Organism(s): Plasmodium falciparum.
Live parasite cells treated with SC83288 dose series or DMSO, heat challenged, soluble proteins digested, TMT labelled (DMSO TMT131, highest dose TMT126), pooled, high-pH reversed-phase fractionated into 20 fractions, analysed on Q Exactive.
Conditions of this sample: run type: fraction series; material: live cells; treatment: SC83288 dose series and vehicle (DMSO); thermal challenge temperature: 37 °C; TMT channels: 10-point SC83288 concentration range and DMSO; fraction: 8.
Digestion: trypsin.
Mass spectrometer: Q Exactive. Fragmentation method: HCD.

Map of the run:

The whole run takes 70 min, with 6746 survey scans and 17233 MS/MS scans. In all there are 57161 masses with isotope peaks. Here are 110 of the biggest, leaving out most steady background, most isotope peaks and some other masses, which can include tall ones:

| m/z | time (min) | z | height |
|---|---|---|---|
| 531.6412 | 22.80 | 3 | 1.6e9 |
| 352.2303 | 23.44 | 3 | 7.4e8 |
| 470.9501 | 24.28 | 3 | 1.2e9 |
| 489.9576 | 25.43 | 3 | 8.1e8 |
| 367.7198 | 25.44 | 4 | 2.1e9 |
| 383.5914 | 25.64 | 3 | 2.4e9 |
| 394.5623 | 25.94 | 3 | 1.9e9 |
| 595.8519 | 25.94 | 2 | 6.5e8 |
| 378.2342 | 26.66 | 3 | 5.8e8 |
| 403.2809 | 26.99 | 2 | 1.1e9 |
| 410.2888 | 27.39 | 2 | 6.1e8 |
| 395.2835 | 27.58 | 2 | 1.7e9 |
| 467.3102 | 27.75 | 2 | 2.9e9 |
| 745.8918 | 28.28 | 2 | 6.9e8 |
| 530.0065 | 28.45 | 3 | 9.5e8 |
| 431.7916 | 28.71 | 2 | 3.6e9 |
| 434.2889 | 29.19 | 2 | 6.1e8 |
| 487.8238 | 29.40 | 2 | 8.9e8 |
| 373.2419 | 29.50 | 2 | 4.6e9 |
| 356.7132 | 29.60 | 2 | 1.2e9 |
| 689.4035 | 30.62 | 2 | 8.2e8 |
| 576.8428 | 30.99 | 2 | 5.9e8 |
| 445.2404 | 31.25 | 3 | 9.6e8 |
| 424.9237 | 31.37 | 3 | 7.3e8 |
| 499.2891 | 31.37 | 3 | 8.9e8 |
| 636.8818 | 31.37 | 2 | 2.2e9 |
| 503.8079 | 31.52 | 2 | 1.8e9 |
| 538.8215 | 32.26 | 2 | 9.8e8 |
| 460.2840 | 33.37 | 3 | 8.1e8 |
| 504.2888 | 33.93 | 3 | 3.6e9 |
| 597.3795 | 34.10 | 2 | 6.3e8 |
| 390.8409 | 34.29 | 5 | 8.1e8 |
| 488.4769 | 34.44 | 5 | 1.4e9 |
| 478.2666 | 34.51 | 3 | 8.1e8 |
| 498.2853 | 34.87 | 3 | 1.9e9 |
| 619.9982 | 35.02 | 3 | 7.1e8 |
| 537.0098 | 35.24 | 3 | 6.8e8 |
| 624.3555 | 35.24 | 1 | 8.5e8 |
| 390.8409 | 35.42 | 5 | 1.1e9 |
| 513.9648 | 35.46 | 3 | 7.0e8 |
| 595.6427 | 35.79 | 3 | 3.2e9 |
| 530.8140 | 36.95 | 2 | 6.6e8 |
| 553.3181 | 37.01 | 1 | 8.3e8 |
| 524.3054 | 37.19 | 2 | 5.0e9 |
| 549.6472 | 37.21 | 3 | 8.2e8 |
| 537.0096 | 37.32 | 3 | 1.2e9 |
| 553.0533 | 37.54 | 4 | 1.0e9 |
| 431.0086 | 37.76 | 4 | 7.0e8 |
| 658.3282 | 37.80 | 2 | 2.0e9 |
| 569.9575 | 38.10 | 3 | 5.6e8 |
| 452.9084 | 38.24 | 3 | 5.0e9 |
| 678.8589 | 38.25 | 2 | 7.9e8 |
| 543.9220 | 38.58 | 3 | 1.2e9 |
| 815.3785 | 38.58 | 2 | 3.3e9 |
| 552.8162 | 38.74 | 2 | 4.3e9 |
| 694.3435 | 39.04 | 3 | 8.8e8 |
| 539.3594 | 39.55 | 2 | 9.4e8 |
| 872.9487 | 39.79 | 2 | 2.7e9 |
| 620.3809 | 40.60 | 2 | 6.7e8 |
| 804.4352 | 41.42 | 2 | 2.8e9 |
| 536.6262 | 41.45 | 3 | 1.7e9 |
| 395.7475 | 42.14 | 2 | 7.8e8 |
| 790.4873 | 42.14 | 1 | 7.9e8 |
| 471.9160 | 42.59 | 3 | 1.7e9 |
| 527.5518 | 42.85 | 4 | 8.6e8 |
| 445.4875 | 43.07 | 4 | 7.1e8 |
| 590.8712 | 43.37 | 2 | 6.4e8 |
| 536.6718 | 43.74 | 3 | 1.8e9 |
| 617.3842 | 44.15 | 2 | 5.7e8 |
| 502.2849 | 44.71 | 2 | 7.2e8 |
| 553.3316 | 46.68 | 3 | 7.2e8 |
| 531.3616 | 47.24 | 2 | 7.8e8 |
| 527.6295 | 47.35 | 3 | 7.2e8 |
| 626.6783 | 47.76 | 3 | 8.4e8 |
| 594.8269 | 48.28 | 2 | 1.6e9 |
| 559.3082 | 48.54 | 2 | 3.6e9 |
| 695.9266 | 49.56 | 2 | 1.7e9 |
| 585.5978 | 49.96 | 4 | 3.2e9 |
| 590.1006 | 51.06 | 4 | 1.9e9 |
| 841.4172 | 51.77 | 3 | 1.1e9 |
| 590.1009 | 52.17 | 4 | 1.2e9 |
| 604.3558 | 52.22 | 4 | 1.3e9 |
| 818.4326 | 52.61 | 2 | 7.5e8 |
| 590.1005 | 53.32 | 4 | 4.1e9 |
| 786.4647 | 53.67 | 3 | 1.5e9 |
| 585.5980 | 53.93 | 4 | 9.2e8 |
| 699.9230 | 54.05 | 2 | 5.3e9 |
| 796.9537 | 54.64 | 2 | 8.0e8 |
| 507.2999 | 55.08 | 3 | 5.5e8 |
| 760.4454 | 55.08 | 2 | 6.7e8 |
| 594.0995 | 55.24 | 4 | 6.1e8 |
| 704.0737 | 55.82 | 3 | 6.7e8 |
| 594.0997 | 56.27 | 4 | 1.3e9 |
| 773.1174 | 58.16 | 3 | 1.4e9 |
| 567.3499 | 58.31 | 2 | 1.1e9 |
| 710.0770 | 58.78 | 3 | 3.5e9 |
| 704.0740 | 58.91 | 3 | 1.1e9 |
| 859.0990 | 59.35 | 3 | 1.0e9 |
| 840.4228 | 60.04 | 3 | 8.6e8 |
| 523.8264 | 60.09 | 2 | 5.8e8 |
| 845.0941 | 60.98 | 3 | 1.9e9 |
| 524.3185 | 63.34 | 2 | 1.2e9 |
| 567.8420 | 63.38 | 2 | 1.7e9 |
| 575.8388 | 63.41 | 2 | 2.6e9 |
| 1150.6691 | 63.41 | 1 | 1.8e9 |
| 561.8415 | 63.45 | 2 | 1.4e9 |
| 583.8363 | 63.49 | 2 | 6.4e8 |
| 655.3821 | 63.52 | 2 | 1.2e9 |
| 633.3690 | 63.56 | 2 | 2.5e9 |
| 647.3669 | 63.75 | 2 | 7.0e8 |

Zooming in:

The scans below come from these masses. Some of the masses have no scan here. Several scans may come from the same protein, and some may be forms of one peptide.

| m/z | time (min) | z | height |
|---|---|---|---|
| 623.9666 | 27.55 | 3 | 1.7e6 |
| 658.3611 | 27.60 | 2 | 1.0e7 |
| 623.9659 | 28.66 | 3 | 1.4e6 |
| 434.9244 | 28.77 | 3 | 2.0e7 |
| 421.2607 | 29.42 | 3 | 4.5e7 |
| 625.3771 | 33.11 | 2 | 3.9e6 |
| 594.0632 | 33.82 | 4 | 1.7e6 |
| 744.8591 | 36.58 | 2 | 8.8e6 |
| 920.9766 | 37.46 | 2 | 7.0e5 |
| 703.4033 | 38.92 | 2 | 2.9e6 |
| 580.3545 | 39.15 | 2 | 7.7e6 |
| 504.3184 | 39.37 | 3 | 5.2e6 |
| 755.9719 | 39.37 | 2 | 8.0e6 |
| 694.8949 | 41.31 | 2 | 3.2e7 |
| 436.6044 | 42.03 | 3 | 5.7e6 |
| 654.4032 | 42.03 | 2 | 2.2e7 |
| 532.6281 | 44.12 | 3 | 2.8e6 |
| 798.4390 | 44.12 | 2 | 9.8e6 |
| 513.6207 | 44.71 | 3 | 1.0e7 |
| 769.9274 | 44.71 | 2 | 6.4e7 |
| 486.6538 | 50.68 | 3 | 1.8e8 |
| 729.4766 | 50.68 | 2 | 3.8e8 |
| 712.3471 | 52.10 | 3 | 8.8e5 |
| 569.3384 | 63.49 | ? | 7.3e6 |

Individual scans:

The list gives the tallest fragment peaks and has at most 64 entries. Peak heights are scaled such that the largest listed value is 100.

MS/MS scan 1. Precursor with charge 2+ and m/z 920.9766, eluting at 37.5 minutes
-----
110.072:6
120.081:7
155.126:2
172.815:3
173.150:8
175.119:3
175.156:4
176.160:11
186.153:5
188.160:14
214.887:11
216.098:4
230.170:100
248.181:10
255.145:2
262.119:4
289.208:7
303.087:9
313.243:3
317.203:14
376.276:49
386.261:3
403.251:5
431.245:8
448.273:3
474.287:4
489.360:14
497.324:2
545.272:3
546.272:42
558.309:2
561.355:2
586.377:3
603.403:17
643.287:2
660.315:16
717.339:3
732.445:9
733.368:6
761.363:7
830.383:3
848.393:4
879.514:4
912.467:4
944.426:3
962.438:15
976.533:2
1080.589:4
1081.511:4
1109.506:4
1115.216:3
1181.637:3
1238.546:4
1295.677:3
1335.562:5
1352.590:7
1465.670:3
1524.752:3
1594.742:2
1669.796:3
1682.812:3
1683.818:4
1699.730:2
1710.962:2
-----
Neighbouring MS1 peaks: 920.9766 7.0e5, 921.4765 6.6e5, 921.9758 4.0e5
Peak labels: 376.276 -> y1 +K[TMT6plex] | 489.360 -> y2 +I | 603.403 -> y3 +N | 732.445 -> y4 +E | 879.514 -> y5 +F | 1080.589 -> y7 +SN | 1181.637 -> y8 +T | 1295.677 -> y9 +N | 1524.752 -> y11 +ND | 317.203 -> b1 +[TMT6plex]-S | 431.245 -> b2 +N | 546.272 -> b3 +D | 660.315 -> b4 +N | 761.363 -> b5 +T | 848.393 -> b6 +S | 962.438 -> b7 +N | 1109.506 -> b8 +F | 1238.546 -> b9 +E | 1352.590 -> b10 +N | 1465.670 -> b11 +I | 586.377 -> y3-NH3 | 976.533 -> y6-NH3 | 643.287 -> b4-NH3 | 830.383 -> b6-H2O | 944.426 -> b7-H2O | 1335.562 -> b10-NH3 | 289.208 -> a1 | 403.251 -> a2 | 733.368 -> a5 | 1081.511 -> a8 | 912.467 -> prec-NH3^2 | 216.098 -> int NT | 262.119 -> int NF | 120.081 -> immonium F | 230.170 -> intact tag
Candidate: [TMT6plex]-SNDNTSNFENIK[TMT6plex]
ID confidence: 0.99
Source protein: FACT complex subunit (O00867)

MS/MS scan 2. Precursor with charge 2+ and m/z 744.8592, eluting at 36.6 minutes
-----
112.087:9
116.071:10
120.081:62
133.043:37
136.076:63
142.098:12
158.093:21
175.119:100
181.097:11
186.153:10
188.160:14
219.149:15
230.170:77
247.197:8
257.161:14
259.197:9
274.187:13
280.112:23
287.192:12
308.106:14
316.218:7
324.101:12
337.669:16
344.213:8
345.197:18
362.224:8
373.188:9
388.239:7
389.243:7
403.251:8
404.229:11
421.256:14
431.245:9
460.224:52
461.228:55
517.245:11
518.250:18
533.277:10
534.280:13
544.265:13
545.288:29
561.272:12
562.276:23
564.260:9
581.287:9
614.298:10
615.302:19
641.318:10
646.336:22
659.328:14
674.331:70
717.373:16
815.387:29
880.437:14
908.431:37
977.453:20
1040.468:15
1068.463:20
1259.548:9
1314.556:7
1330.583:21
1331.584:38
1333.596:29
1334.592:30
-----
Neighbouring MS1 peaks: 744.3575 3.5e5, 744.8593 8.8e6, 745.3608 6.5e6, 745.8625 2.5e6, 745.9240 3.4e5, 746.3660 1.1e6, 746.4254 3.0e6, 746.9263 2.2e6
Peak labels: 175.119 -> y1 +R | 274.187 -> y2 +V | 421.256 -> y3 +F | 581.287 -> y4 +C[Carbamidomethyl] | 815.387 -> y6 +AY | 287.192 -> b1 +[TMT6plex]-G | 344.213 -> b2 +G | 431.245 -> b3 +S | 545.288 -> b4 +N | 674.331 -> b5 +E | 908.431 -> b7 +AY | 1068.463 -> b8 +C[Carbamidomethyl] | 158.093 -> y1-NH3 | 257.161 -> y2-NH3 | 404.229 -> y3-NH3 | 564.260 -> y4-NH3 | 1040.468 -> y8-H2O | 259.197 -> a1 | 316.218 -> a2 | 403.251 -> a3 | 646.336 -> a5 | 880.437 -> a7 | 280.112 -> int C[Carbamidomethyl]F-CO | 308.106 -> int C[Carbamidomethyl]F | 324.101 -> int YC[Carbamidomethyl] | 112.087 -> immonium R-NH3 | 120.081 -> immonium F | 133.043 -> immonium C(cam) | 136.076 -> immonium Y | 230.170 -> intact tag
Candidate: [TMT6plex]-GGSNEAYC[Carbamidomethyl]FVR
ID confidence: 0.99
Source protein: L-dopachrome isomerase (Q6Q3H7)

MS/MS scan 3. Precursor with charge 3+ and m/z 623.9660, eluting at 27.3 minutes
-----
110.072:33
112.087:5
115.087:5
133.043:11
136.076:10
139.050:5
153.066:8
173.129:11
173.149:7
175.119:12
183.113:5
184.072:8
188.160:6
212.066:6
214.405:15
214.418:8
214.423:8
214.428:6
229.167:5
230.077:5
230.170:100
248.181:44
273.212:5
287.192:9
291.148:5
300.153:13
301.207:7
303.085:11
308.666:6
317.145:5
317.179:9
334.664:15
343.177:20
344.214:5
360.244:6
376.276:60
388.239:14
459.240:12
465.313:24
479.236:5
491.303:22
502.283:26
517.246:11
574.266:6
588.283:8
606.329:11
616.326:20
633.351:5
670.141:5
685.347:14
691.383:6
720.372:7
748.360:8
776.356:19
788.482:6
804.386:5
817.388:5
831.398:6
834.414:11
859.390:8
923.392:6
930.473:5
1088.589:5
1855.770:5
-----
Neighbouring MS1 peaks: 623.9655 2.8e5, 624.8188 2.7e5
Peak labels: 376.276 -> y1 +K[TMT6plex] | 491.303 -> y2 +D | 606.329 -> y3 +N[Deamidated] | 720.372 -> y4 +N | 834.414 -> y5 +N | 287.192 -> b1 +[TMT6plex]-G | 388.239 -> b2 +T | 502.283 -> b3 +N | 616.326 -> b4 +N | 776.356 -> b5 +C[Carbamidomethyl] | 923.392 -> b6 +M[Oxidation] | 817.388 -> y5-NH3 | 930.473 -> y6-NH3 | 859.390 -> b6-CH4SO | 360.244 -> a2 | 748.360 -> a5 | 133.043 -> immonium C(cam) | 230.170 -> intact tag
Candidate: [TMT6plex]-GTNNC[Carbamidomethyl]M[Oxidation]LNNN[Deamidated]DK[TMT6plex]
ID confidence: 0.98
Source protein: HotDog ACOT-type domain-containing protein (PF3D7_0217900, O96259)

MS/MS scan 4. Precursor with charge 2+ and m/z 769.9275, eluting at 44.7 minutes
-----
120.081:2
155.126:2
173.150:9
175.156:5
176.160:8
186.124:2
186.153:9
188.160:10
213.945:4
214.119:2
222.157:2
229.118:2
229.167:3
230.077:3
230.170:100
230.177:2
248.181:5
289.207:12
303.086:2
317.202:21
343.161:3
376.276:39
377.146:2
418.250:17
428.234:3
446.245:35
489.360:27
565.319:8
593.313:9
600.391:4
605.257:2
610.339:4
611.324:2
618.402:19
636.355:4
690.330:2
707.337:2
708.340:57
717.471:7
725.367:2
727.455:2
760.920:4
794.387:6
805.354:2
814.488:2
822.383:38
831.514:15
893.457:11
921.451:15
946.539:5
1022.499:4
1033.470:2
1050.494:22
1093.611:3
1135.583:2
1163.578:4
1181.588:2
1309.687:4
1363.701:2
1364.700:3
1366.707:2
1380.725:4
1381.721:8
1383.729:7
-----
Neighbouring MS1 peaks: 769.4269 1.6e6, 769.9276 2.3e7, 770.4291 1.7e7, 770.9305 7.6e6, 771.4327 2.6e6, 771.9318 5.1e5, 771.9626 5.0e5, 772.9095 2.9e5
Peak labels: 376.276 -> y1 +K[TMT6plex] | 489.360 -> y2 +L | 618.402 -> y3 +E | 717.471 -> y4 +V | 831.514 -> y5 +N | 946.539 -> y6 +D | 1093.611 -> y7 +F | 317.202 -> b1 +[TMT6plex]-S | 446.245 -> b2 +E | 593.313 -> b3 +F | 708.340 -> b4 +D | 822.383 -> b5 +N | 921.451 -> b6 +V | 1050.494 -> b7 +E | 1163.578 -> b8 +L | 600.391 -> y3-H2O | 814.488 -> y5-NH3 | 428.234 -> b2-H2O | 690.330 -> b4-H2O | 805.354 -> b5-NH3 | 1033.470 -> b7-NH3 | 289.207 -> a1 | 418.250 -> a2 | 565.319 -> a3 | 794.387 -> a5 | 893.457 -> a6 | 1022.499 -> a7 | 1135.583 -> a8 | 760.920 -> prec-H2O^2 | 186.124 -> int NV-CO | 214.119 -> int NV | 229.118 -> int VE | 230.077 -> int DN | 343.161 -> int NVE | 377.146 -> int FDN | 120.081 -> immonium F | 230.170 -> intact tag
Candidate: [TMT6plex]-SEFDNVELK[TMT6plex]
ID confidence: 0.99
Source protein: Plasmepsin III (PMIII, Q8IM15)

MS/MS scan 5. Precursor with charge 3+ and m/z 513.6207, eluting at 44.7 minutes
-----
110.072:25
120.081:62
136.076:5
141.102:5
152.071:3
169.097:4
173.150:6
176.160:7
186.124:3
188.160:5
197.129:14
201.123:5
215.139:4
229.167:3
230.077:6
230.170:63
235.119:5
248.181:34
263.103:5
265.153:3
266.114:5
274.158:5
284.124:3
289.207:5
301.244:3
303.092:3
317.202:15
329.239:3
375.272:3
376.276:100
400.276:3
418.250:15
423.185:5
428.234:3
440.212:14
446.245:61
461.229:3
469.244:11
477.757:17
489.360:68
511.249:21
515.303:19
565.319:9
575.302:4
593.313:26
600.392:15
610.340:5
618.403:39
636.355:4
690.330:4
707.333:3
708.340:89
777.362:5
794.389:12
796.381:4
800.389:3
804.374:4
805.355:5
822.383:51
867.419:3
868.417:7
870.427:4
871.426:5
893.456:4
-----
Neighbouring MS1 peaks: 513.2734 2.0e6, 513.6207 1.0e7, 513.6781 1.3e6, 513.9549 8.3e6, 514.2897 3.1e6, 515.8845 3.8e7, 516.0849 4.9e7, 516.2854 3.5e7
The same neutral mass as scan 4, in a different charge state and at about the same time. Recurring here: that scan's b1, b2, b3, b4, b5, y1, y2 and y3.
Peak labels: 376.276 -> y1 +K[TMT6plex] | 489.360 -> y2 +L | 618.403 -> y3 +E | 317.202 -> b1 +[TMT6plex]-S | 446.245 -> b2 +E | 593.313 -> b3 +F | 708.340 -> b4 +D | 822.383 -> b5 +N | 600.392 -> y3-H2O | 428.234 -> b2-H2O | 575.302 -> b3-H2O | 690.330 -> b4-H2O | 804.374 -> b5-H2O | 805.355 -> b5-NH3 | 289.207 -> a1 | 418.250 -> a2 | 565.319 -> a3 | 794.389 -> a5 | 230.077 -> int DN | 263.103 -> int FD | 120.081 -> immonium F | 230.170 -> intact tag
Candidate: [TMT6plex]-SEFDNVELK[TMT6plex]
ID confidence: 0.99
Source protein: Plasmepsin III (PMIII, Q8IM15)

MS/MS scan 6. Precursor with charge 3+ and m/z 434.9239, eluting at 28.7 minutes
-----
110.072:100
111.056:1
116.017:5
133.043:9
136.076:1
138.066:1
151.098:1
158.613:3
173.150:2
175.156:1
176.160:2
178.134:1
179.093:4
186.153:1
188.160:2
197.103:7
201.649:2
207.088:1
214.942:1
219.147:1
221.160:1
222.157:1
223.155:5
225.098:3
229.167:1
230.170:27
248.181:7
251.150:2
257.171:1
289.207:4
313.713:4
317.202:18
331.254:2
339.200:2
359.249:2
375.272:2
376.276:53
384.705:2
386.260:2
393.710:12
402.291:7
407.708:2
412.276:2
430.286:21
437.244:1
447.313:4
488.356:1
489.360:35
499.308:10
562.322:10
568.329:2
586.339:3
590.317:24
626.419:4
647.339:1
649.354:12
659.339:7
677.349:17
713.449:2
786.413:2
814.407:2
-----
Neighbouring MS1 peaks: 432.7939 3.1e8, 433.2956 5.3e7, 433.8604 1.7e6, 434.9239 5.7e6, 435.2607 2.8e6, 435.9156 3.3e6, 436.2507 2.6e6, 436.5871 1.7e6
Peak labels: 376.276 -> y1 +K[TMT6plex] | 489.360 -> y2 +I | 626.419 -> y3 +H | 313.713 -> y3^2 | 713.449 -> y4 +S | 437.244 -> y5^2 +C[Carbamidomethyl] | 317.202 -> b1 +[TMT6plex]-S | 430.286 -> b2 +L | 590.317 -> b3 +C[Carbamidomethyl] | 677.349 -> b4 +S | 814.407 -> b5 +H | 407.708 -> b5^2 | 359.249 -> y1-NH3 | 412.276 -> b2-H2O | 659.339 -> b4-H2O | 289.207 -> a1 | 402.291 -> a2 | 562.322 -> a3 | 649.354 -> a4 | 786.413 -> a5 | 197.103 -> int SH-CO | 207.088 -> int SH-H2O | 223.155 -> int HI-CO | 225.098 -> int SH | 251.150 -> int HI | 110.072 -> immonium H | 133.043 -> immonium C(cam) | 230.170 -> intact tag
Candidate: [TMT6plex]-SLC[Carbamidomethyl]SHIK[TMT6plex]
ID confidence: 0.99
Source protein: HotDog ACOT-type domain-containing protein (PF3D7_0217900, O96259)

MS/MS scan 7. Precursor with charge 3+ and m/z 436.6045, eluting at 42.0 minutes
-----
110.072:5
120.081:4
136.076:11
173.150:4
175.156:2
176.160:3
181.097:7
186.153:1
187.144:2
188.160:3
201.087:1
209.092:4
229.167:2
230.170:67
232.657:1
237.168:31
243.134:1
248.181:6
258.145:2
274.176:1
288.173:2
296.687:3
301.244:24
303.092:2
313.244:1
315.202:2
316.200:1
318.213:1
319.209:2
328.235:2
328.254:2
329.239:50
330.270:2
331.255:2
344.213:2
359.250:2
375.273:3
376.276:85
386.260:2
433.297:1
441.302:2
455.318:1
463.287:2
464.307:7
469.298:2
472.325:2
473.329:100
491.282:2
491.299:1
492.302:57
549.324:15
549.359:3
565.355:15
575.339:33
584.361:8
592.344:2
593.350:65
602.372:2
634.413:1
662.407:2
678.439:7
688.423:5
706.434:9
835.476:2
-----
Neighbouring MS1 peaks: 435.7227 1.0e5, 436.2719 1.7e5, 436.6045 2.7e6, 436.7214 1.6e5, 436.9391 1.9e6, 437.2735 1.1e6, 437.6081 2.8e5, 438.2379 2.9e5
Peak labels: 376.276 -> y1 +K[TMT6plex] | 473.329 -> y2 +P | 237.168 -> y2^2 | 602.372 -> y3 +E | 329.239 -> b1 +[TMT6plex]-V | 492.302 -> b2 +Y | 593.350 -> b3 +T | 706.434 -> b4 +L | 835.476 -> b5 +E | 359.250 -> y1-NH3 | 455.318 -> y2-H2O | 584.361 -> y3-H2O | 575.339 -> b3-H2O | 688.423 -> b4-H2O | 301.244 -> a1 | 464.307 -> a2 | 565.355 -> a3 | 678.439 -> a4 | 243.134 -> int LE | 136.076 -> immonium Y | 230.170 -> intact tag
Candidate: [TMT6plex]-VYTLEPK[TMT6plex]
ID confidence: 0.98
Source protein: Plasmepsin III (PMIII, Q8IM15)

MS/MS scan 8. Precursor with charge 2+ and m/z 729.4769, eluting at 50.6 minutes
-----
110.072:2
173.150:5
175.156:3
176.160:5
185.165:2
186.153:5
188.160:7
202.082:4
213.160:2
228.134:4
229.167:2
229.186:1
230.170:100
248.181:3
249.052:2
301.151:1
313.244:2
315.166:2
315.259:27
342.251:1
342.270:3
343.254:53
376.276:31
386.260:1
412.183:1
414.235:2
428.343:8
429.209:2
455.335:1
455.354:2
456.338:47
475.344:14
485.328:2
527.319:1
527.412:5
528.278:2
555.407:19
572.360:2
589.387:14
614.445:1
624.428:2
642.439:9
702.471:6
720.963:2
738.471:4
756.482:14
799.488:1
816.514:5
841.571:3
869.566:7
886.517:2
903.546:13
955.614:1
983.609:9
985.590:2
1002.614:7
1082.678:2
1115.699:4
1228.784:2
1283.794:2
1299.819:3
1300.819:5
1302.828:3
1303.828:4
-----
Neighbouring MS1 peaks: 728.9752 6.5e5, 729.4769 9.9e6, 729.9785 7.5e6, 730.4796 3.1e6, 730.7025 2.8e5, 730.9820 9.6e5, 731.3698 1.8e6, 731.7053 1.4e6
Peak labels: 376.276 -> y1 +K[TMT6plex] | 475.344 -> y2 +V | 589.387 -> y3 +N | 702.471 -> y4 +L | 816.514 -> y5 +N | 903.546 -> y6 +S | 1002.614 -> y7 +V | 1115.699 -> y8 +L | 343.254 -> b1 +[TMT6plex]-L | 456.338 -> b2 +L | 555.407 -> b3 +V | 642.439 -> b4 +S | 756.482 -> b5 +N | 869.566 -> b6 +L | 983.609 -> b7 +N | 1082.678 -> b8 +V | 572.360 -> y3-NH3 | 799.488 -> y5-NH3 | 886.517 -> y6-NH3 | 985.590 -> y7-NH3 | 624.428 -> b4-H2O | 738.471 -> b5-H2O | 315.259 -> a1 | 428.343 -> a2 | 527.412 -> a3 | 614.445 -> a4 | 841.571 -> a6 | 955.614 -> a7 | 720.963 -> prec-NH3^2 | 185.165 -> int LV-CO | 202.082 -> int SN | 213.160 -> int LV | 228.134 -> int NL | 301.151 -> int VSN | 315.166 -> int SNL | 414.235 -> int LVSN | 429.209 -> int SNLN | 230.170 -> intact tag
Candidate: [TMT6plex]-LLVSNLNVK[TMT6plex]
ID confidence: 0.99
Source protein: L-dopachrome isomerase (Q6Q3H7)

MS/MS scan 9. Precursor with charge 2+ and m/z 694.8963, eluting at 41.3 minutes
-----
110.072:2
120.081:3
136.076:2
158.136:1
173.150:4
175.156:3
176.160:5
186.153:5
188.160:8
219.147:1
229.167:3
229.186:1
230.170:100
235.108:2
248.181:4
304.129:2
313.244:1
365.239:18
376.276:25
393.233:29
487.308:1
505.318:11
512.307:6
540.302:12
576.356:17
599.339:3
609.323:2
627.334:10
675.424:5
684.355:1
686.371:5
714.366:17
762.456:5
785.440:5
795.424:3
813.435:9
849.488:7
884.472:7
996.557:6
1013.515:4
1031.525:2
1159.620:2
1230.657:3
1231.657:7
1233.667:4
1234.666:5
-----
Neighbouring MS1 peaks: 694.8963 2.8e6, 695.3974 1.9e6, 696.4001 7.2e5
Peak labels: 376.276 -> y1 +K[TMT6plex] | 505.318 -> y2 +E | 576.356 -> y3 +A | 675.424 -> y4 +V | 762.456 -> y5 +S | 849.488 -> y6 +S | 996.557 -> y7 +F | 393.233 -> b1 +[TMT6plex]-Y | 540.302 -> b2 +F | 627.334 -> b3 +S | 714.366 -> b4 +S | 813.435 -> b5 +V | 884.472 -> b6 +A | 1013.515 -> b7 +E | 487.308 -> y2-H2O | 609.323 -> b3-H2O | 795.424 -> b5-H2O | 365.239 -> a1 | 512.307 -> a2 | 599.339 -> a3 | 686.371 -> a4 | 785.440 -> a5 | 235.108 -> int FS | 120.081 -> immonium F | 136.076 -> immonium Y | 230.170 -> intact tag
Candidate: [TMT6plex]-YFSSVAEK[TMT6plex]
ID confidence: 0.99
Source protein: 60S ribosomal protein L27a, putative (PF3D7_0618300, C6KT23)

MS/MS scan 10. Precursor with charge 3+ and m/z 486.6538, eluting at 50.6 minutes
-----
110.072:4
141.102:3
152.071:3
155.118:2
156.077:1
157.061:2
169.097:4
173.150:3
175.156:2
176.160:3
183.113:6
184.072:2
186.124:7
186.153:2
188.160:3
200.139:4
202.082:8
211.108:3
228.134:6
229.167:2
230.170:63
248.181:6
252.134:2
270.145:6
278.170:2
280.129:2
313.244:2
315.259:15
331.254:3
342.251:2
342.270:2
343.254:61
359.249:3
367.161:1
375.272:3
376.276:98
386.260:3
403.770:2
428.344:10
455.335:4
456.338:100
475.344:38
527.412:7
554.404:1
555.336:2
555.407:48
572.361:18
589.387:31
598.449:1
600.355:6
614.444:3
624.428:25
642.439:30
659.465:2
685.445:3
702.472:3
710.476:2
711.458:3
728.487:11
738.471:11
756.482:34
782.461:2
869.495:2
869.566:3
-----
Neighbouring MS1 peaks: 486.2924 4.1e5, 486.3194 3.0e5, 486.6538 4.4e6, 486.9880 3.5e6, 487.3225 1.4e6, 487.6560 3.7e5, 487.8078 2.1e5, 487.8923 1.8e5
Same neutral mass as scan 8, at another charge and at about the same time. Recurring here: that scan's b3, b4, b5, b6, y1, y2, y3 and y4.
Peak labels: 376.276 -> y1 +K[TMT6plex] | 475.344 -> y2 +V | 589.387 -> y3 +N | 702.472 -> y4 +L | 343.254 -> b1 +[TMT6plex]-L | 456.338 -> b2 +L | 555.407 -> b3 +V | 642.439 -> b4 +S | 756.482 -> b5 +N | 869.566 -> b6 +L | 359.249 -> y1-NH3 | 572.361 -> y3-NH3 | 685.445 -> y4-NH3 | 624.428 -> b4-H2O | 738.471 -> b5-H2O | 315.259 -> a1 | 428.344 -> a2 | 527.412 -> a3 | 614.444 -> a4 | 728.487 -> a5 | 184.072 -> int SN-H2O | 200.139 -> int NL-CO | 202.082 -> int SN | 228.134 -> int NL | 230.170 -> intact tag
Candidate: [TMT6plex]-LLVSNLNVK[TMT6plex]
ID confidence: 0.99
Source protein: L-dopachrome isomerase (Q6Q3H7)

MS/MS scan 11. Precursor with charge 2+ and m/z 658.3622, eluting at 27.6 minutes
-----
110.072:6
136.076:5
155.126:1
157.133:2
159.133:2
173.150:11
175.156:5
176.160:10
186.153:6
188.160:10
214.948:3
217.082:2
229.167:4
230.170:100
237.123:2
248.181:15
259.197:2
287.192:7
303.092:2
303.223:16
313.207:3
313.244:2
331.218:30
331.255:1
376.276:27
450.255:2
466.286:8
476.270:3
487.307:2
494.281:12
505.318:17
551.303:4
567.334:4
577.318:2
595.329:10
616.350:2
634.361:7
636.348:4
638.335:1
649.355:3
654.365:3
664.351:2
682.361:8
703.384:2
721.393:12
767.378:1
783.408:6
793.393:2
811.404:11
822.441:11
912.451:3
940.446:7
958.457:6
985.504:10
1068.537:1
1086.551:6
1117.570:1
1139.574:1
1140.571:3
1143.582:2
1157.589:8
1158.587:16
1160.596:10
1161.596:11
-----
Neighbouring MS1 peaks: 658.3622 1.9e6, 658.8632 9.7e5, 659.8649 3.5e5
Peak labels: 376.276 -> y1 +K[TMT6plex] | 505.318 -> y2 +E | 634.361 -> y3 +E | 721.393 -> y4 +S | 822.441 -> y5 +T | 985.504 -> y6 +Y | 331.218 -> b1 +[TMT6plex]-T | 494.281 -> b2 +Y | 595.329 -> b3 +T | 682.361 -> b4 +S | 811.404 -> b5 +E | 940.446 -> b6 +E | 487.307 -> y2-H2O | 616.350 -> y3-H2O | 703.384 -> y4-H2O | 476.270 -> b2-H2O | 577.318 -> b3-H2O | 664.351 -> b4-H2O | 793.393 -> b5-H2O | 303.223 -> a1 | 466.286 -> a2 | 567.334 -> a3 | 654.365 -> a4 | 783.408 -> a5 | 912.451 -> a6 | 649.355 -> prec-H2O^2 | 217.082 -> int SE | 136.076 -> immonium Y | 230.170 -> intact tag
Candidate: [TMT6plex]-TYTSEEK[TMT6plex]
ID confidence: 0.99
Source protein: DNA-directed RNA polymerase subunit beta (PF3D7_0215700, O96236)

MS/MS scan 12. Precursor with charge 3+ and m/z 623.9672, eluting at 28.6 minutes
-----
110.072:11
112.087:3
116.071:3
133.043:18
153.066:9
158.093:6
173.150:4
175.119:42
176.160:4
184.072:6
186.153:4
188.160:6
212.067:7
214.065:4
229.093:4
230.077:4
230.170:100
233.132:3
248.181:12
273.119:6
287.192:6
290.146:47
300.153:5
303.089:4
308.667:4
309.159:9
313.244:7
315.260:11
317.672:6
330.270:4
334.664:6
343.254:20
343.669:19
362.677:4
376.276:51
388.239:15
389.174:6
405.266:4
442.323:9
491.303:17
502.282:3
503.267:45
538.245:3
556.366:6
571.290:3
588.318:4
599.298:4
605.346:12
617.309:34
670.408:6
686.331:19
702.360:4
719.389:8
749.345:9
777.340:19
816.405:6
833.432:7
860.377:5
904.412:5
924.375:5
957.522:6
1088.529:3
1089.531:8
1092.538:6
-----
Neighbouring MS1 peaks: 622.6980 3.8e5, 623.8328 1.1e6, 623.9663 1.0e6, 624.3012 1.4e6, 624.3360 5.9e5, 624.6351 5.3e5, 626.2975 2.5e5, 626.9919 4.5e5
Same precursor as scan 3. A modification may sit on another residue here, which would move the fragments between the two sites. The peaks in common include that scan's b1, b2, y1 and y2.
Peak labels: 376.276 -> y1 +K[TMT6plex] | 491.303 -> y2 +D | 605.346 -> y3 +N | 719.389 -> y4 +N | 833.432 -> y5 +N | 287.192 -> b1 +[TMT6plex]-G | 388.239 -> b2 +T | 503.267 -> b3 +N[Deamidated] | 617.309 -> b4 +N | 777.340 -> b5 +C[Carbamidomethyl] | 924.375 -> b6 +M[Oxidation] | 588.318 -> y3-NH3 | 702.360 -> y4-NH3 | 816.405 -> y5-NH3 | 599.298 -> b4-H2O | 860.377 -> b6-CH4SO | 749.345 -> a5 | 133.043 -> immonium C(cam) | 230.170 -> intact tag
Candidate: [TMT6plex]-GTN[Deamidated]NC[Carbamidomethyl]M[Oxidation]LNNNDK[TMT6plex]
ID confidence: 0.80
Other contenders: [TMT6plex]-GTNN[Deamidated]C[Carbamidomethyl]M[Oxidation]LNNNDK[TMT6plex] (0.15)
Same sequence; the site is what is uncertain.
Source protein: HotDog ACOT-type domain-containing protein (PF3D7_0217900, O96259)

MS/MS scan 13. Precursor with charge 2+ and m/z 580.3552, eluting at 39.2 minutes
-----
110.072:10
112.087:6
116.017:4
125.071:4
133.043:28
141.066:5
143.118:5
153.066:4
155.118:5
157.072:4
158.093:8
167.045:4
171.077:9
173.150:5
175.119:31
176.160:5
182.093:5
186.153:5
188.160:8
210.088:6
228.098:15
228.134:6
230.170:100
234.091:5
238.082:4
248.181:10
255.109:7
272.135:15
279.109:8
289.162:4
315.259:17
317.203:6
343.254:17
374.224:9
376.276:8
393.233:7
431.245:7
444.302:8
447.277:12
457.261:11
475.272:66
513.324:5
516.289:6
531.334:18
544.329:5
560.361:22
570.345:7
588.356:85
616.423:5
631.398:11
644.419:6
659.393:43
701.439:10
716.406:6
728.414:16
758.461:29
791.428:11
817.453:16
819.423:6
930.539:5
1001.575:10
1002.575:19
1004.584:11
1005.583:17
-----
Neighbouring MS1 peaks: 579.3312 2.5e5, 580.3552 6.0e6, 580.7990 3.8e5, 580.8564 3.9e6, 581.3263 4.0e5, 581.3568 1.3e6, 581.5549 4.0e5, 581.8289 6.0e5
Peak labels: 175.119 -> y1 +R | 289.162 -> y2 +N | 516.289 -> y5 +GGI | 716.406 -> y7 +SI | 817.453 -> y8 +T | 343.254 -> b1 +[TMT6plex]-I | 444.302 -> b2 +T | 531.334 -> b3 +S | 644.419 -> b4 +I | 701.439 -> b5 +G | 758.461 -> b6 +G | 158.093 -> y1-NH3 | 272.135 -> y2-NH3 | 513.324 -> b3-H2O | 315.259 -> a1 | 616.423 -> a4 | 228.134 -> int IGG | 112.087 -> immonium R-NH3 | 230.170 -> intact tag
Candidate: [TMT6plex]-ITSIGGINR
ID confidence: 0.99
Source protein: L-dopachrome isomerase (Q6Q3H7)

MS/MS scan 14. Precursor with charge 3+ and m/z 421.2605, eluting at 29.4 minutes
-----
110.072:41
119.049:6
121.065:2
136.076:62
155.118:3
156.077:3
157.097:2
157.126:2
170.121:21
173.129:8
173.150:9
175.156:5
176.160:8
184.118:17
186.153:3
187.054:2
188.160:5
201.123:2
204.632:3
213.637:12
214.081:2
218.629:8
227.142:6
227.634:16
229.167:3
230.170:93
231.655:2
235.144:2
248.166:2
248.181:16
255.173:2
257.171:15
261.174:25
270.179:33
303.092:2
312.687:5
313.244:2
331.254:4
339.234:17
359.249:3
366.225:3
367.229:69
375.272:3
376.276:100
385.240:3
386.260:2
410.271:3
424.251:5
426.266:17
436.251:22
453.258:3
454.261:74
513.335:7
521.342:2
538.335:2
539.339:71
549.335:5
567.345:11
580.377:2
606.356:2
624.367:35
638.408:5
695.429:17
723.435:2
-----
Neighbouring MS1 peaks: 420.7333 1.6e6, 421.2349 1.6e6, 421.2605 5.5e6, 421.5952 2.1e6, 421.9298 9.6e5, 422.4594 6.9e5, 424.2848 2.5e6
Peak labels: 376.276 -> y1 +K[TMT6plex] | 539.339 -> y2 +Y | 638.408 -> y3 +V | 695.429 -> y4 +G | 367.229 -> b1 +[TMT6plex]-H | 184.118 -> b1^2 | 454.261 -> b2 +S | 227.634 -> b2^2 | 567.345 -> b3 +I | 624.367 -> b4 +G | 312.687 -> b4^2 | 723.435 -> b5 +V | 359.249 -> y1-NH3 | 436.251 -> b2-H2O | 218.629 -> b2-H2O^2 | 549.335 -> b3-H2O | 606.356 -> b4-H2O | 339.234 -> a1 | 426.266 -> a2 | 157.097 -> int GV | 173.129 -> int SI-CO | 201.123 -> int SI | 270.179 -> int IGV | 110.072 -> immonium H | 136.076 -> immonium Y | 230.170 -> intact tag
Candidate: [TMT6plex]-HSIGVYK[TMT6plex]
ID confidence: 0.99
Source protein: HotDog ACOT-type domain-containing protein (PF3D7_0217900, O96259)

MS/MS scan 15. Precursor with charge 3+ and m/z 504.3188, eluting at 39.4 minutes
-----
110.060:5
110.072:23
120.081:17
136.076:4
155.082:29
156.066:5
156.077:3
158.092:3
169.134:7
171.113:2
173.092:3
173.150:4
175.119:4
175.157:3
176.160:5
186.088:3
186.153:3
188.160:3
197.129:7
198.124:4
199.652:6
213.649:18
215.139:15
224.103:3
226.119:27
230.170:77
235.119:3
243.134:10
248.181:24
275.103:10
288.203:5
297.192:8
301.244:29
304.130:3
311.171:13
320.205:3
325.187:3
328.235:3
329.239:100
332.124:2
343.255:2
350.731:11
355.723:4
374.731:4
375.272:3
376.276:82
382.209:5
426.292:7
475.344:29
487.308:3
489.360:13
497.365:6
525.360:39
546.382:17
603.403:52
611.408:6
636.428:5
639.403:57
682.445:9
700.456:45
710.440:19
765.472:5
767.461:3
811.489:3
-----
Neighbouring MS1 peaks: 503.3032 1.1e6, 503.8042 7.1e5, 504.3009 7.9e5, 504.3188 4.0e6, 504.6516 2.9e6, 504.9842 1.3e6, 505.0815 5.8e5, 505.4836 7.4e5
Peak labels: 376.276 -> y1 +K[TMT6plex] | 475.344 -> y2 +V | 546.382 -> y3 +A | 603.403 -> y4 +G | 700.456 -> y5 +P | 350.731 -> y5^2 | 329.239 -> b1 +[TMT6plex]-V | 426.292 -> b2 +P | 525.360 -> b3 +V | 639.403 -> b4 +N | 710.440 -> b5 +A | 811.489 -> b6 +T | 301.244 -> a1 | 497.365 -> a3 | 611.408 -> a4 | 682.445 -> a5 | 155.082 -> int PG | 158.092 -> int NA-CO | 169.134 -> int PV-CO | 171.113 -> int AV | 173.092 -> int AT | 186.088 -> int NA | 197.129 -> int PV | 226.119 -> int PGA | 311.171 -> int PVN | 325.187 -> int PGAV | 382.209 -> int PVNA | 230.170 -> intact tag
Candidate: [TMT6plex]-VPVNATPGAVK[TMT6plex]
ID confidence: 0.99
Source protein: Deoxyribose-phosphate aldolase, putative (PF3D7_1021600, Q8IJI7)

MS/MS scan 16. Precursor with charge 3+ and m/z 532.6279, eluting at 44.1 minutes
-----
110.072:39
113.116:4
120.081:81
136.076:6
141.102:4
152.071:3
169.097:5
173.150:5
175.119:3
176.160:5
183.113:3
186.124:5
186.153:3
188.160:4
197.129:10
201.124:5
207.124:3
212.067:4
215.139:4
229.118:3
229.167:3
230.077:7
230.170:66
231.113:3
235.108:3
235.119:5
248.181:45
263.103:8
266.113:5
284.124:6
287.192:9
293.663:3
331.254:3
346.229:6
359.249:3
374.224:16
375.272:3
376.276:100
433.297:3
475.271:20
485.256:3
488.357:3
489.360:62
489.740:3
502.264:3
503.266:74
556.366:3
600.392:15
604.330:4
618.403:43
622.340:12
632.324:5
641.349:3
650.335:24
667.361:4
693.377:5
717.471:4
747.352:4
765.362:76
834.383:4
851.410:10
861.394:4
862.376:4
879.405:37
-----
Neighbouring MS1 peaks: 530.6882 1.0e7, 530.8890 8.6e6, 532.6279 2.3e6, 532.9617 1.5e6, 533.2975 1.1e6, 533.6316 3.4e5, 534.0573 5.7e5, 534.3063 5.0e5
Relative to scan 4, this peptide measures about 57.02 Da heavier. Shared peaks include scan 4's y1, y2, y3 and y4. Moved by the same mass: scan 4's b1 to 374.224 (b2 here), b2 to 503.266 (b3 here), b3 to 650.335 (b4 here), b4 to 765.362 (b5 here), b5 to 879.405 (b6 here).
Peak labels: 376.276 -> y1 +K[TMT6plex] | 489.360 -> y2 +L | 618.403 -> y3 +E | 717.471 -> y4 +V | 287.192 -> b1 +[TMT6plex]-G | 374.224 -> b2 +S | 503.266 -> b3 +E | 650.335 -> b4 +F | 765.362 -> b5 +D | 879.405 -> b6 +N | 359.249 -> y1-NH3 | 600.392 -> y3-H2O | 485.256 -> b3-H2O | 632.324 -> b4-H2O | 747.352 -> b5-H2O | 861.394 -> b6-H2O | 862.376 -> b6-NH3 | 346.229 -> a2 | 475.271 -> a3 | 622.340 -> a4 | 851.410 -> a6 | 201.124 -> int VE-CO | 229.118 -> int VE | 230.077 -> int DN | 235.108 -> int FD-CO | 263.103 -> int FD | 120.081 -> immonium F | 230.170 -> intact tag
Candidate: [TMT6plex]-GSEFDNVELK[TMT6plex]
ID confidence: 0.99
Source protein: Plasmepsin III (PMIII, Q8IM15)

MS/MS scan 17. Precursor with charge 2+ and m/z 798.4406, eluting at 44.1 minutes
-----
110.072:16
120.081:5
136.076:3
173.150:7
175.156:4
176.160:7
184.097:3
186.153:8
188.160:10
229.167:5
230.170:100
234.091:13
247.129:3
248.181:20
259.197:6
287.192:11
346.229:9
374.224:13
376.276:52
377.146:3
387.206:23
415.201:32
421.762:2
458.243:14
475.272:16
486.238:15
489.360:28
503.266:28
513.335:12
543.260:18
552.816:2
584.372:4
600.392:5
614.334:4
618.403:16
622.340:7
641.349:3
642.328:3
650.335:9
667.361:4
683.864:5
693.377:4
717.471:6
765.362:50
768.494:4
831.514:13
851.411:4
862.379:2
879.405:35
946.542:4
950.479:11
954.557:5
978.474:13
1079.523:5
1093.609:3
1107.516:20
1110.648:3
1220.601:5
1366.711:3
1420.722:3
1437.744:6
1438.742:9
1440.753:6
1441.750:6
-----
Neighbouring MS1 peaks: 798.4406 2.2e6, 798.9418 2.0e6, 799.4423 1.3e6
The same neutral mass as scan 16, at another charge and at about the same time. The peaks in common include scan 16's b3, b4, b5, b6, y1, y2, y3 and y4.
Peak labels: 376.276 -> y1 +K[TMT6plex] | 489.360 -> y2 +L | 618.403 -> y3 +E | 717.471 -> y4 +V | 831.514 -> y5 +N | 946.542 -> y6 +D | 1093.609 -> y7 +F | 287.192 -> b1 +[TMT6plex]-G | 374.224 -> b2 +S | 503.266 -> b3 +E | 650.335 -> b4 +F | 765.362 -> b5 +D | 879.405 -> b6 +N | 978.474 -> b7 +V | 1107.516 -> b8 +E | 1220.601 -> b9 +L | 600.392 -> y3-H2O | 862.379 -> b6-NH3 | 259.197 -> a1 | 346.229 -> a2 | 475.272 -> a3 | 622.340 -> a4 | 851.411 -> a6 | 950.479 -> a7 | 1079.523 -> a8 | 377.146 -> int FDN | 120.081 -> immonium F | 230.170 -> intact tag
Candidate: [TMT6plex]-GSEFDNVELK[TMT6plex]
ID confidence: 0.99
Source protein: Plasmepsin III (PMIII, Q8IM15)

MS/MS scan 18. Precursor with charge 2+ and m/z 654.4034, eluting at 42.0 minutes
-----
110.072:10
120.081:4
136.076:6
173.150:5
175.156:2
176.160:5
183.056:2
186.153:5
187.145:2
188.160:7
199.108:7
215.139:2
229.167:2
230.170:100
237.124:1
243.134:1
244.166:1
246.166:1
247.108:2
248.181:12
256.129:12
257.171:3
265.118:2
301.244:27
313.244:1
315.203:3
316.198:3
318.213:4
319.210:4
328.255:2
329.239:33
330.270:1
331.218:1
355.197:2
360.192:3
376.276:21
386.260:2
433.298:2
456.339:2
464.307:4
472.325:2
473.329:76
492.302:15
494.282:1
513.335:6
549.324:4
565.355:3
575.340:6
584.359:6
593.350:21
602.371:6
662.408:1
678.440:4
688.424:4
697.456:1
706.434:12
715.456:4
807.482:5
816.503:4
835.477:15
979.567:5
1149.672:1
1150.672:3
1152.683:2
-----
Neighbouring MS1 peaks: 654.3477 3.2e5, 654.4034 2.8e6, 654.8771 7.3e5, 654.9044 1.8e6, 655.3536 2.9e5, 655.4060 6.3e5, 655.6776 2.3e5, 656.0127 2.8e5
Same neutral mass as scan 7, in a different charge state and at about the same time. The peaks in common include scan 7's b1, b2, b3, b4, b5, y1, y2 and y3.
Peak labels: 376.276 -> y1 +K[TMT6plex] | 473.329 -> y2 +P | 602.371 -> y3 +E | 715.456 -> y4 +L | 816.503 -> y5 +T | 979.567 -> y6 +Y | 329.239 -> b1 +[TMT6plex]-V | 492.302 -> b2 +Y | 593.350 -> b3 +T | 706.434 -> b4 +L | 835.477 -> b5 +E | 584.359 -> y3-H2O | 575.340 -> b3-H2O | 688.424 -> b4-H2O | 301.244 -> a1 | 464.307 -> a2 | 565.355 -> a3 | 678.440 -> a4 | 807.482 -> a5 | 187.145 -> int TL-CO | 215.139 -> int TL | 237.124 -> int YT-CO | 243.134 -> int LE | 247.108 -> int YT-H2O | 265.118 -> int YT | 136.076 -> immonium Y | 230.170 -> intact tag
Candidate: [TMT6plex]-VYTLEPK[TMT6plex]
ID confidence: 0.99
Source protein: Plasmepsin III (PMIII, Q8IM15)

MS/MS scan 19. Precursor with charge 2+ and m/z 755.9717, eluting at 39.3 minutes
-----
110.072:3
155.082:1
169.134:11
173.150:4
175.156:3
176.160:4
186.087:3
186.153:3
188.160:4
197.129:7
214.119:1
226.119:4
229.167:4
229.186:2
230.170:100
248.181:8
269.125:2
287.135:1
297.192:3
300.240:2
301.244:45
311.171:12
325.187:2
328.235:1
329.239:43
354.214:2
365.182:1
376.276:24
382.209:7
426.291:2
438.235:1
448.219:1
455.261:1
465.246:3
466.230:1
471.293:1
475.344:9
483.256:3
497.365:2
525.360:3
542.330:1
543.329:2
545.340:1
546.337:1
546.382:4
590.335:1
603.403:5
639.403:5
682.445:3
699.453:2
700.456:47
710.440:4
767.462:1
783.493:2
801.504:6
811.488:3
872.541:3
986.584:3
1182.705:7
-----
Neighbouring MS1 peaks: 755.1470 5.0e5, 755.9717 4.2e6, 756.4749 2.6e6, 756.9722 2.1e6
Same neutral mass as scan 15, in a different charge state and at about the same time. Recurring here: that scan's b4, b5, b6, y1, y2, y3, y4 and y5.
Peak labels: 376.276 -> y1 +K[TMT6plex] | 475.344 -> y2 +V | 546.382 -> y3 +A | 603.403 -> y4 +G | 700.456 -> y5 +P | 801.504 -> y6 +T | 872.541 -> y7 +A | 986.584 -> y8 +N | 543.329 -> y9^2 +V | 1182.705 -> y10 +P | 329.239 -> b1 +[TMT6plex]-V | 426.291 -> b2 +P | 525.360 -> b3 +V | 639.403 -> b4 +N | 710.440 -> b5 +A | 811.488 -> b6 +T | 783.493 -> y6-H2O | 301.244 -> a1 | 497.365 -> a3 | 682.445 -> a5 | 155.082 -> int PG | 169.134 -> int PV-CO | 186.087 -> int NA | 197.129 -> int PV | 214.119 -> int VN | 226.119 -> int PGA | 269.125 -> int NAT-H2O | 287.135 -> int NAT | 311.171 -> int PVN | 325.187 -> int PGAV | 382.209 -> int PVNA | 483.256 -> int PVNAT | 230.170 -> intact tag
Candidate: [TMT6plex]-VPVNATPGAVK[TMT6plex]
ID confidence: 0.99
Source protein: Deoxyribose-phosphate aldolase, putative (PF3D7_1021600, Q8IJI7)

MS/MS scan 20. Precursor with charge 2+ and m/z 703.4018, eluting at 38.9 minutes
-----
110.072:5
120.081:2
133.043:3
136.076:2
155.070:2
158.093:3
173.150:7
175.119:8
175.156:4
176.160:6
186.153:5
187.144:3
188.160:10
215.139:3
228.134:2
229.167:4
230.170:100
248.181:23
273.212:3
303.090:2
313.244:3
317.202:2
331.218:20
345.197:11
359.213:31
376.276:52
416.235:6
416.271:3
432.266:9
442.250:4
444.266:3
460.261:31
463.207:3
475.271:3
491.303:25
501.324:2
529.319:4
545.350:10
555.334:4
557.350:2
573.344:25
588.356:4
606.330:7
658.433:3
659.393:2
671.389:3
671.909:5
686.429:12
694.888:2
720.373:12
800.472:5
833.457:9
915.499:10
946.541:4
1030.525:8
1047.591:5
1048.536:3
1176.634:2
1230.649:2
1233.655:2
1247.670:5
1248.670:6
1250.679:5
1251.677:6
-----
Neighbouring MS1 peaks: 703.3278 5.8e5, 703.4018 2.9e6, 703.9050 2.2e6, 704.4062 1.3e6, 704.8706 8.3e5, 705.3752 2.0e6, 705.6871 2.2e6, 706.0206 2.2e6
Peak labels: 376.276 -> y1 +K[TMT6plex] | 491.303 -> y2 +D | 606.330 -> y3 +D | 720.373 -> y4 +N | 833.457 -> y5 +L | 946.541 -> y6 +L | 1047.591 -> y7 +T | 359.213 -> b1 +[TMT6plex]-E | 460.261 -> b2 +T | 573.344 -> b3 +L | 686.429 -> b4 +L | 800.472 -> b5 +N | 915.499 -> b6 +D | 1030.525 -> b7 +D | 442.250 -> b2-H2O | 555.334 -> b3-H2O | 331.218 -> a1 | 432.266 -> a2 | 545.350 -> a3 | 658.433 -> a4 | 694.888 -> prec-NH3^2 | 187.144 -> int TL-CO | 215.139 -> int TL | 228.134 -> int LN | 230.170 -> intact tag
Candidate: [TMT6plex]-ETLLNDDK[TMT6plex]
ID confidence: 0.99
Source protein: Diacylglycerol kinase (PF3D7_1471400, Q8IKC5)

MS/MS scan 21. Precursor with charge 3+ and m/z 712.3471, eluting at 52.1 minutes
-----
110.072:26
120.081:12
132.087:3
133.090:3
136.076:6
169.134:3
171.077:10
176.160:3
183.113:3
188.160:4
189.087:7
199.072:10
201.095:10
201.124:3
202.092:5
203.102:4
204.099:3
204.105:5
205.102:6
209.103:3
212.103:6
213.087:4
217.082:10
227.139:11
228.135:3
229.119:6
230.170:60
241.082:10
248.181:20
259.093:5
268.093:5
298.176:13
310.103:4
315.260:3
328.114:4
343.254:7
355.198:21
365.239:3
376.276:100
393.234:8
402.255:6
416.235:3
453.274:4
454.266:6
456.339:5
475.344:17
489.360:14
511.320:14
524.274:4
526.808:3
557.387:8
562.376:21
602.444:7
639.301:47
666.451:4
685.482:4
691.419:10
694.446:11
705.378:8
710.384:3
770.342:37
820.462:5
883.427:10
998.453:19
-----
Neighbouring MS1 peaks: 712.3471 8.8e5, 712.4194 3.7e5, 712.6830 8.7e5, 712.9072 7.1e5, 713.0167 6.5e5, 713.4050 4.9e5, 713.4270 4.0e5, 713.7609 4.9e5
Peak labels: 376.276 -> y1 +K[TMT6plex] | 475.344 -> y2 +V | 562.376 -> y3 +S | 691.419 -> y4 +E | 820.462 -> y5 +E | 393.234 -> b1 +[TMT6plex]-Y | 524.274 -> b2 +M | 639.301 -> b3 +D | 770.342 -> b4 +M | 883.427 -> b5 +L | 998.453 -> b6 +D | 365.239 -> a1 | 171.077 -> int TS-H2O | 189.087 -> int TS | 199.072 -> int DT-H2O | 201.124 -> int LD-CO | 217.082 -> int DT | 229.119 -> int LD | 241.082 -> int EE-H2O | 259.093 -> int EE | 136.076 -> immonium Y | 230.170 -> intact tag
Candidate: [TMT6plex]-YMDMLDTSEEESVK[TMT6plex]
ID confidence: 0.99
Source protein: Ring-infected erythrocyte surface antigen (PF3D7_0102200, Q8I0U6)

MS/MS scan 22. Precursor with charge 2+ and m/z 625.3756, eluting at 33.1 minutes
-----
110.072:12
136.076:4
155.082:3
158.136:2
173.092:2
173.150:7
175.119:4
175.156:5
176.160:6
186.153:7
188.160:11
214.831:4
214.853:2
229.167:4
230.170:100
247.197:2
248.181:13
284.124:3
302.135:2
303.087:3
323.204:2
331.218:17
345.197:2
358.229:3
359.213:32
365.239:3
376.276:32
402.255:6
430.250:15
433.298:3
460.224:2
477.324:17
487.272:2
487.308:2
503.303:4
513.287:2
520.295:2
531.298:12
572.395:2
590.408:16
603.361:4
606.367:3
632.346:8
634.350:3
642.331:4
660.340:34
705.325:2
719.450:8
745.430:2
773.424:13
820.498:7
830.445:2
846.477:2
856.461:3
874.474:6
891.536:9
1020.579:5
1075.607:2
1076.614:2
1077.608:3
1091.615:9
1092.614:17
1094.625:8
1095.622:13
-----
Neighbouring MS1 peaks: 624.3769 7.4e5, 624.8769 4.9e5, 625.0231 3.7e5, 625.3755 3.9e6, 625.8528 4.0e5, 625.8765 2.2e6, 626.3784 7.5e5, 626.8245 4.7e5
Peak labels: 376.276 -> y1 +K[TMT6plex] | 477.324 -> y2 +T | 590.408 -> y3 +L | 719.450 -> y4 +E | 820.498 -> y5 +T | 891.536 -> y6 +A | 359.213 -> b1 +[TMT6plex]-E | 430.250 -> b2 +A | 531.298 -> b3 +T | 660.340 -> b4 +E | 773.424 -> b5 +L | 874.474 -> b6 +T | 572.395 -> y3-H2O | 513.287 -> b3-H2O | 642.331 -> b4-H2O | 856.461 -> b6-H2O | 331.218 -> a1 | 402.255 -> a2 | 503.303 -> a3 | 632.346 -> a4 | 745.430 -> a5 | 846.477 -> a6 | 155.082 -> int AT-H2O | 173.092 -> int AT | 284.124 -> int ATE-H2O | 302.135 -> int ATE | 230.170 -> intact tag
Candidate: [TMT6plex]-EATELTK[TMT6plex]
ID confidence: 0.95
Source protein: Deoxyribose-phosphate aldolase, putative (PF3D7_1021600, Q8IJI7)

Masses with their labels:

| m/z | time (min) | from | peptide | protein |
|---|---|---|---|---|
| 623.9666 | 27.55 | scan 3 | [TMT6plex]-GTNNC[Carbamidomethyl]M[Oxidation]LNNN[Deamidated]DK[TMT6plex] | HotDog ACOT-type domain-containing protein (O96259) |
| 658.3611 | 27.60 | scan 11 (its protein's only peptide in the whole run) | [TMT6plex]-TYTSEEK[TMT6plex] | DNA-directed RNA polymerase subunit beta (O96236) (rests on one peptide) |
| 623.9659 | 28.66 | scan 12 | [TMT6plex]-GTN[Deamidated]NC[Carbamidomethyl]M[Oxidation]LNNNDK[TMT6plex] (site uncertain) | HotDog ACOT-type domain-containing protein (O96259) |
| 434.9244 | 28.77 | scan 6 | [TMT6plex]-SLC[Carbamidomethyl]SHIK[TMT6plex] | HotDog ACOT-type domain-containing protein (O96259) |
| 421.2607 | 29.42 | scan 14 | [TMT6plex]-HSIGVYK[TMT6plex] | HotDog ACOT-type domain-containing protein (O96259) |
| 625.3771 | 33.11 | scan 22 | [TMT6plex]-EATELTK[TMT6plex] | Deoxyribose-phosphate aldolase, putative (Q8IJI7) |
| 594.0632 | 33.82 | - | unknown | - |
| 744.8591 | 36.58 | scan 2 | [TMT6plex]-GGSNEAYC[Carbamidomethyl]FVR | L-dopachrome isomerase (Q6Q3H7) |
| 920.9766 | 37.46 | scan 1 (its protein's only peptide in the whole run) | [TMT6plex]-SNDNTSNFENIK[TMT6plex] | FACT complex subunit (O00867) (rests on one peptide) |
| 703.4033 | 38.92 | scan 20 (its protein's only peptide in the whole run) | [TMT6plex]-ETLLNDDK[TMT6plex] | Diacylglycerol kinase (Q8IKC5) (rests on one peptide) |
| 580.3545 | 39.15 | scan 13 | [TMT6plex]-ITSIGGINR | L-dopachrome isomerase (Q6Q3H7) |
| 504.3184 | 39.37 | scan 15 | [TMT6plex]-VPVNATPGAVK[TMT6plex] | Deoxyribose-phosphate aldolase, putative (Q8IJI7) |
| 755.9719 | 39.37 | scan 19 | [TMT6plex]-VPVNATPGAVK[TMT6plex] | Deoxyribose-phosphate aldolase, putative (Q8IJI7) |
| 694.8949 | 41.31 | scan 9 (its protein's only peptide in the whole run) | [TMT6plex]-YFSSVAEK[TMT6plex] | 60S ribosomal protein L27a, putative (C6KT23) (rests on one peptide) |
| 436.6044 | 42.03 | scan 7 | [TMT6plex]-VYTLEPK[TMT6plex] | PMIII |
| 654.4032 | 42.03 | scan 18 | [TMT6plex]-VYTLEPK[TMT6plex] | PMIII |
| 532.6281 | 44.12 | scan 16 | [TMT6plex]-GSEFDNVELK[TMT6plex] | PMIII |
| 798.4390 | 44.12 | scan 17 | [TMT6plex]-GSEFDNVELK[TMT6plex] | PMIII |
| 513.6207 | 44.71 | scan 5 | [TMT6plex]-SEFDNVELK[TMT6plex] | PMIII |
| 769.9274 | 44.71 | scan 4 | [TMT6plex]-SEFDNVELK[TMT6plex] | PMIII |
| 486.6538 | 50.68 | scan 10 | [TMT6plex]-LLVSNLNVK[TMT6plex] | L-dopachrome isomerase (Q6Q3H7) |
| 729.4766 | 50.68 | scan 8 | [TMT6plex]-LLVSNLNVK[TMT6plex] | L-dopachrome isomerase (Q6Q3H7) |
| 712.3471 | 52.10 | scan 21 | [TMT6plex]-YMDMLDTSEEESVK[TMT6plex] | Ring-infected erythrocyte surface antigen (Q8I0U6) |
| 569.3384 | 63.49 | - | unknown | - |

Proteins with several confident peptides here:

- Scans 2, 8, 10 and 13: 3 peptides of L-dopachrome isomerase (Q6Q3H7). These scans cover residues 52-71 and 84-92 of its 116 residues.
- Scans 3, 6, 12 and 14: 3 peptides of HotDog ACOT-type domain-containing protein (PF3D7_0217900, O96259). These scans cover residues 97-108, 182-188 and 289-295 of its 519 residues.
- Scans 4, 5, 7, 16, 17 and 18: 3 peptides of Plasmepsin III (PMIII, Q8IM15). These scans cover residues 123-132 and 388-394 of its 451 residues.
- Scans 15, 19 and 22: 2 peptides of Deoxyribose-phosphate aldolase, putative (PF3D7_1021600, Q8IJI7). These scans cover residues 123-129 and 177-187 of its 263 residues.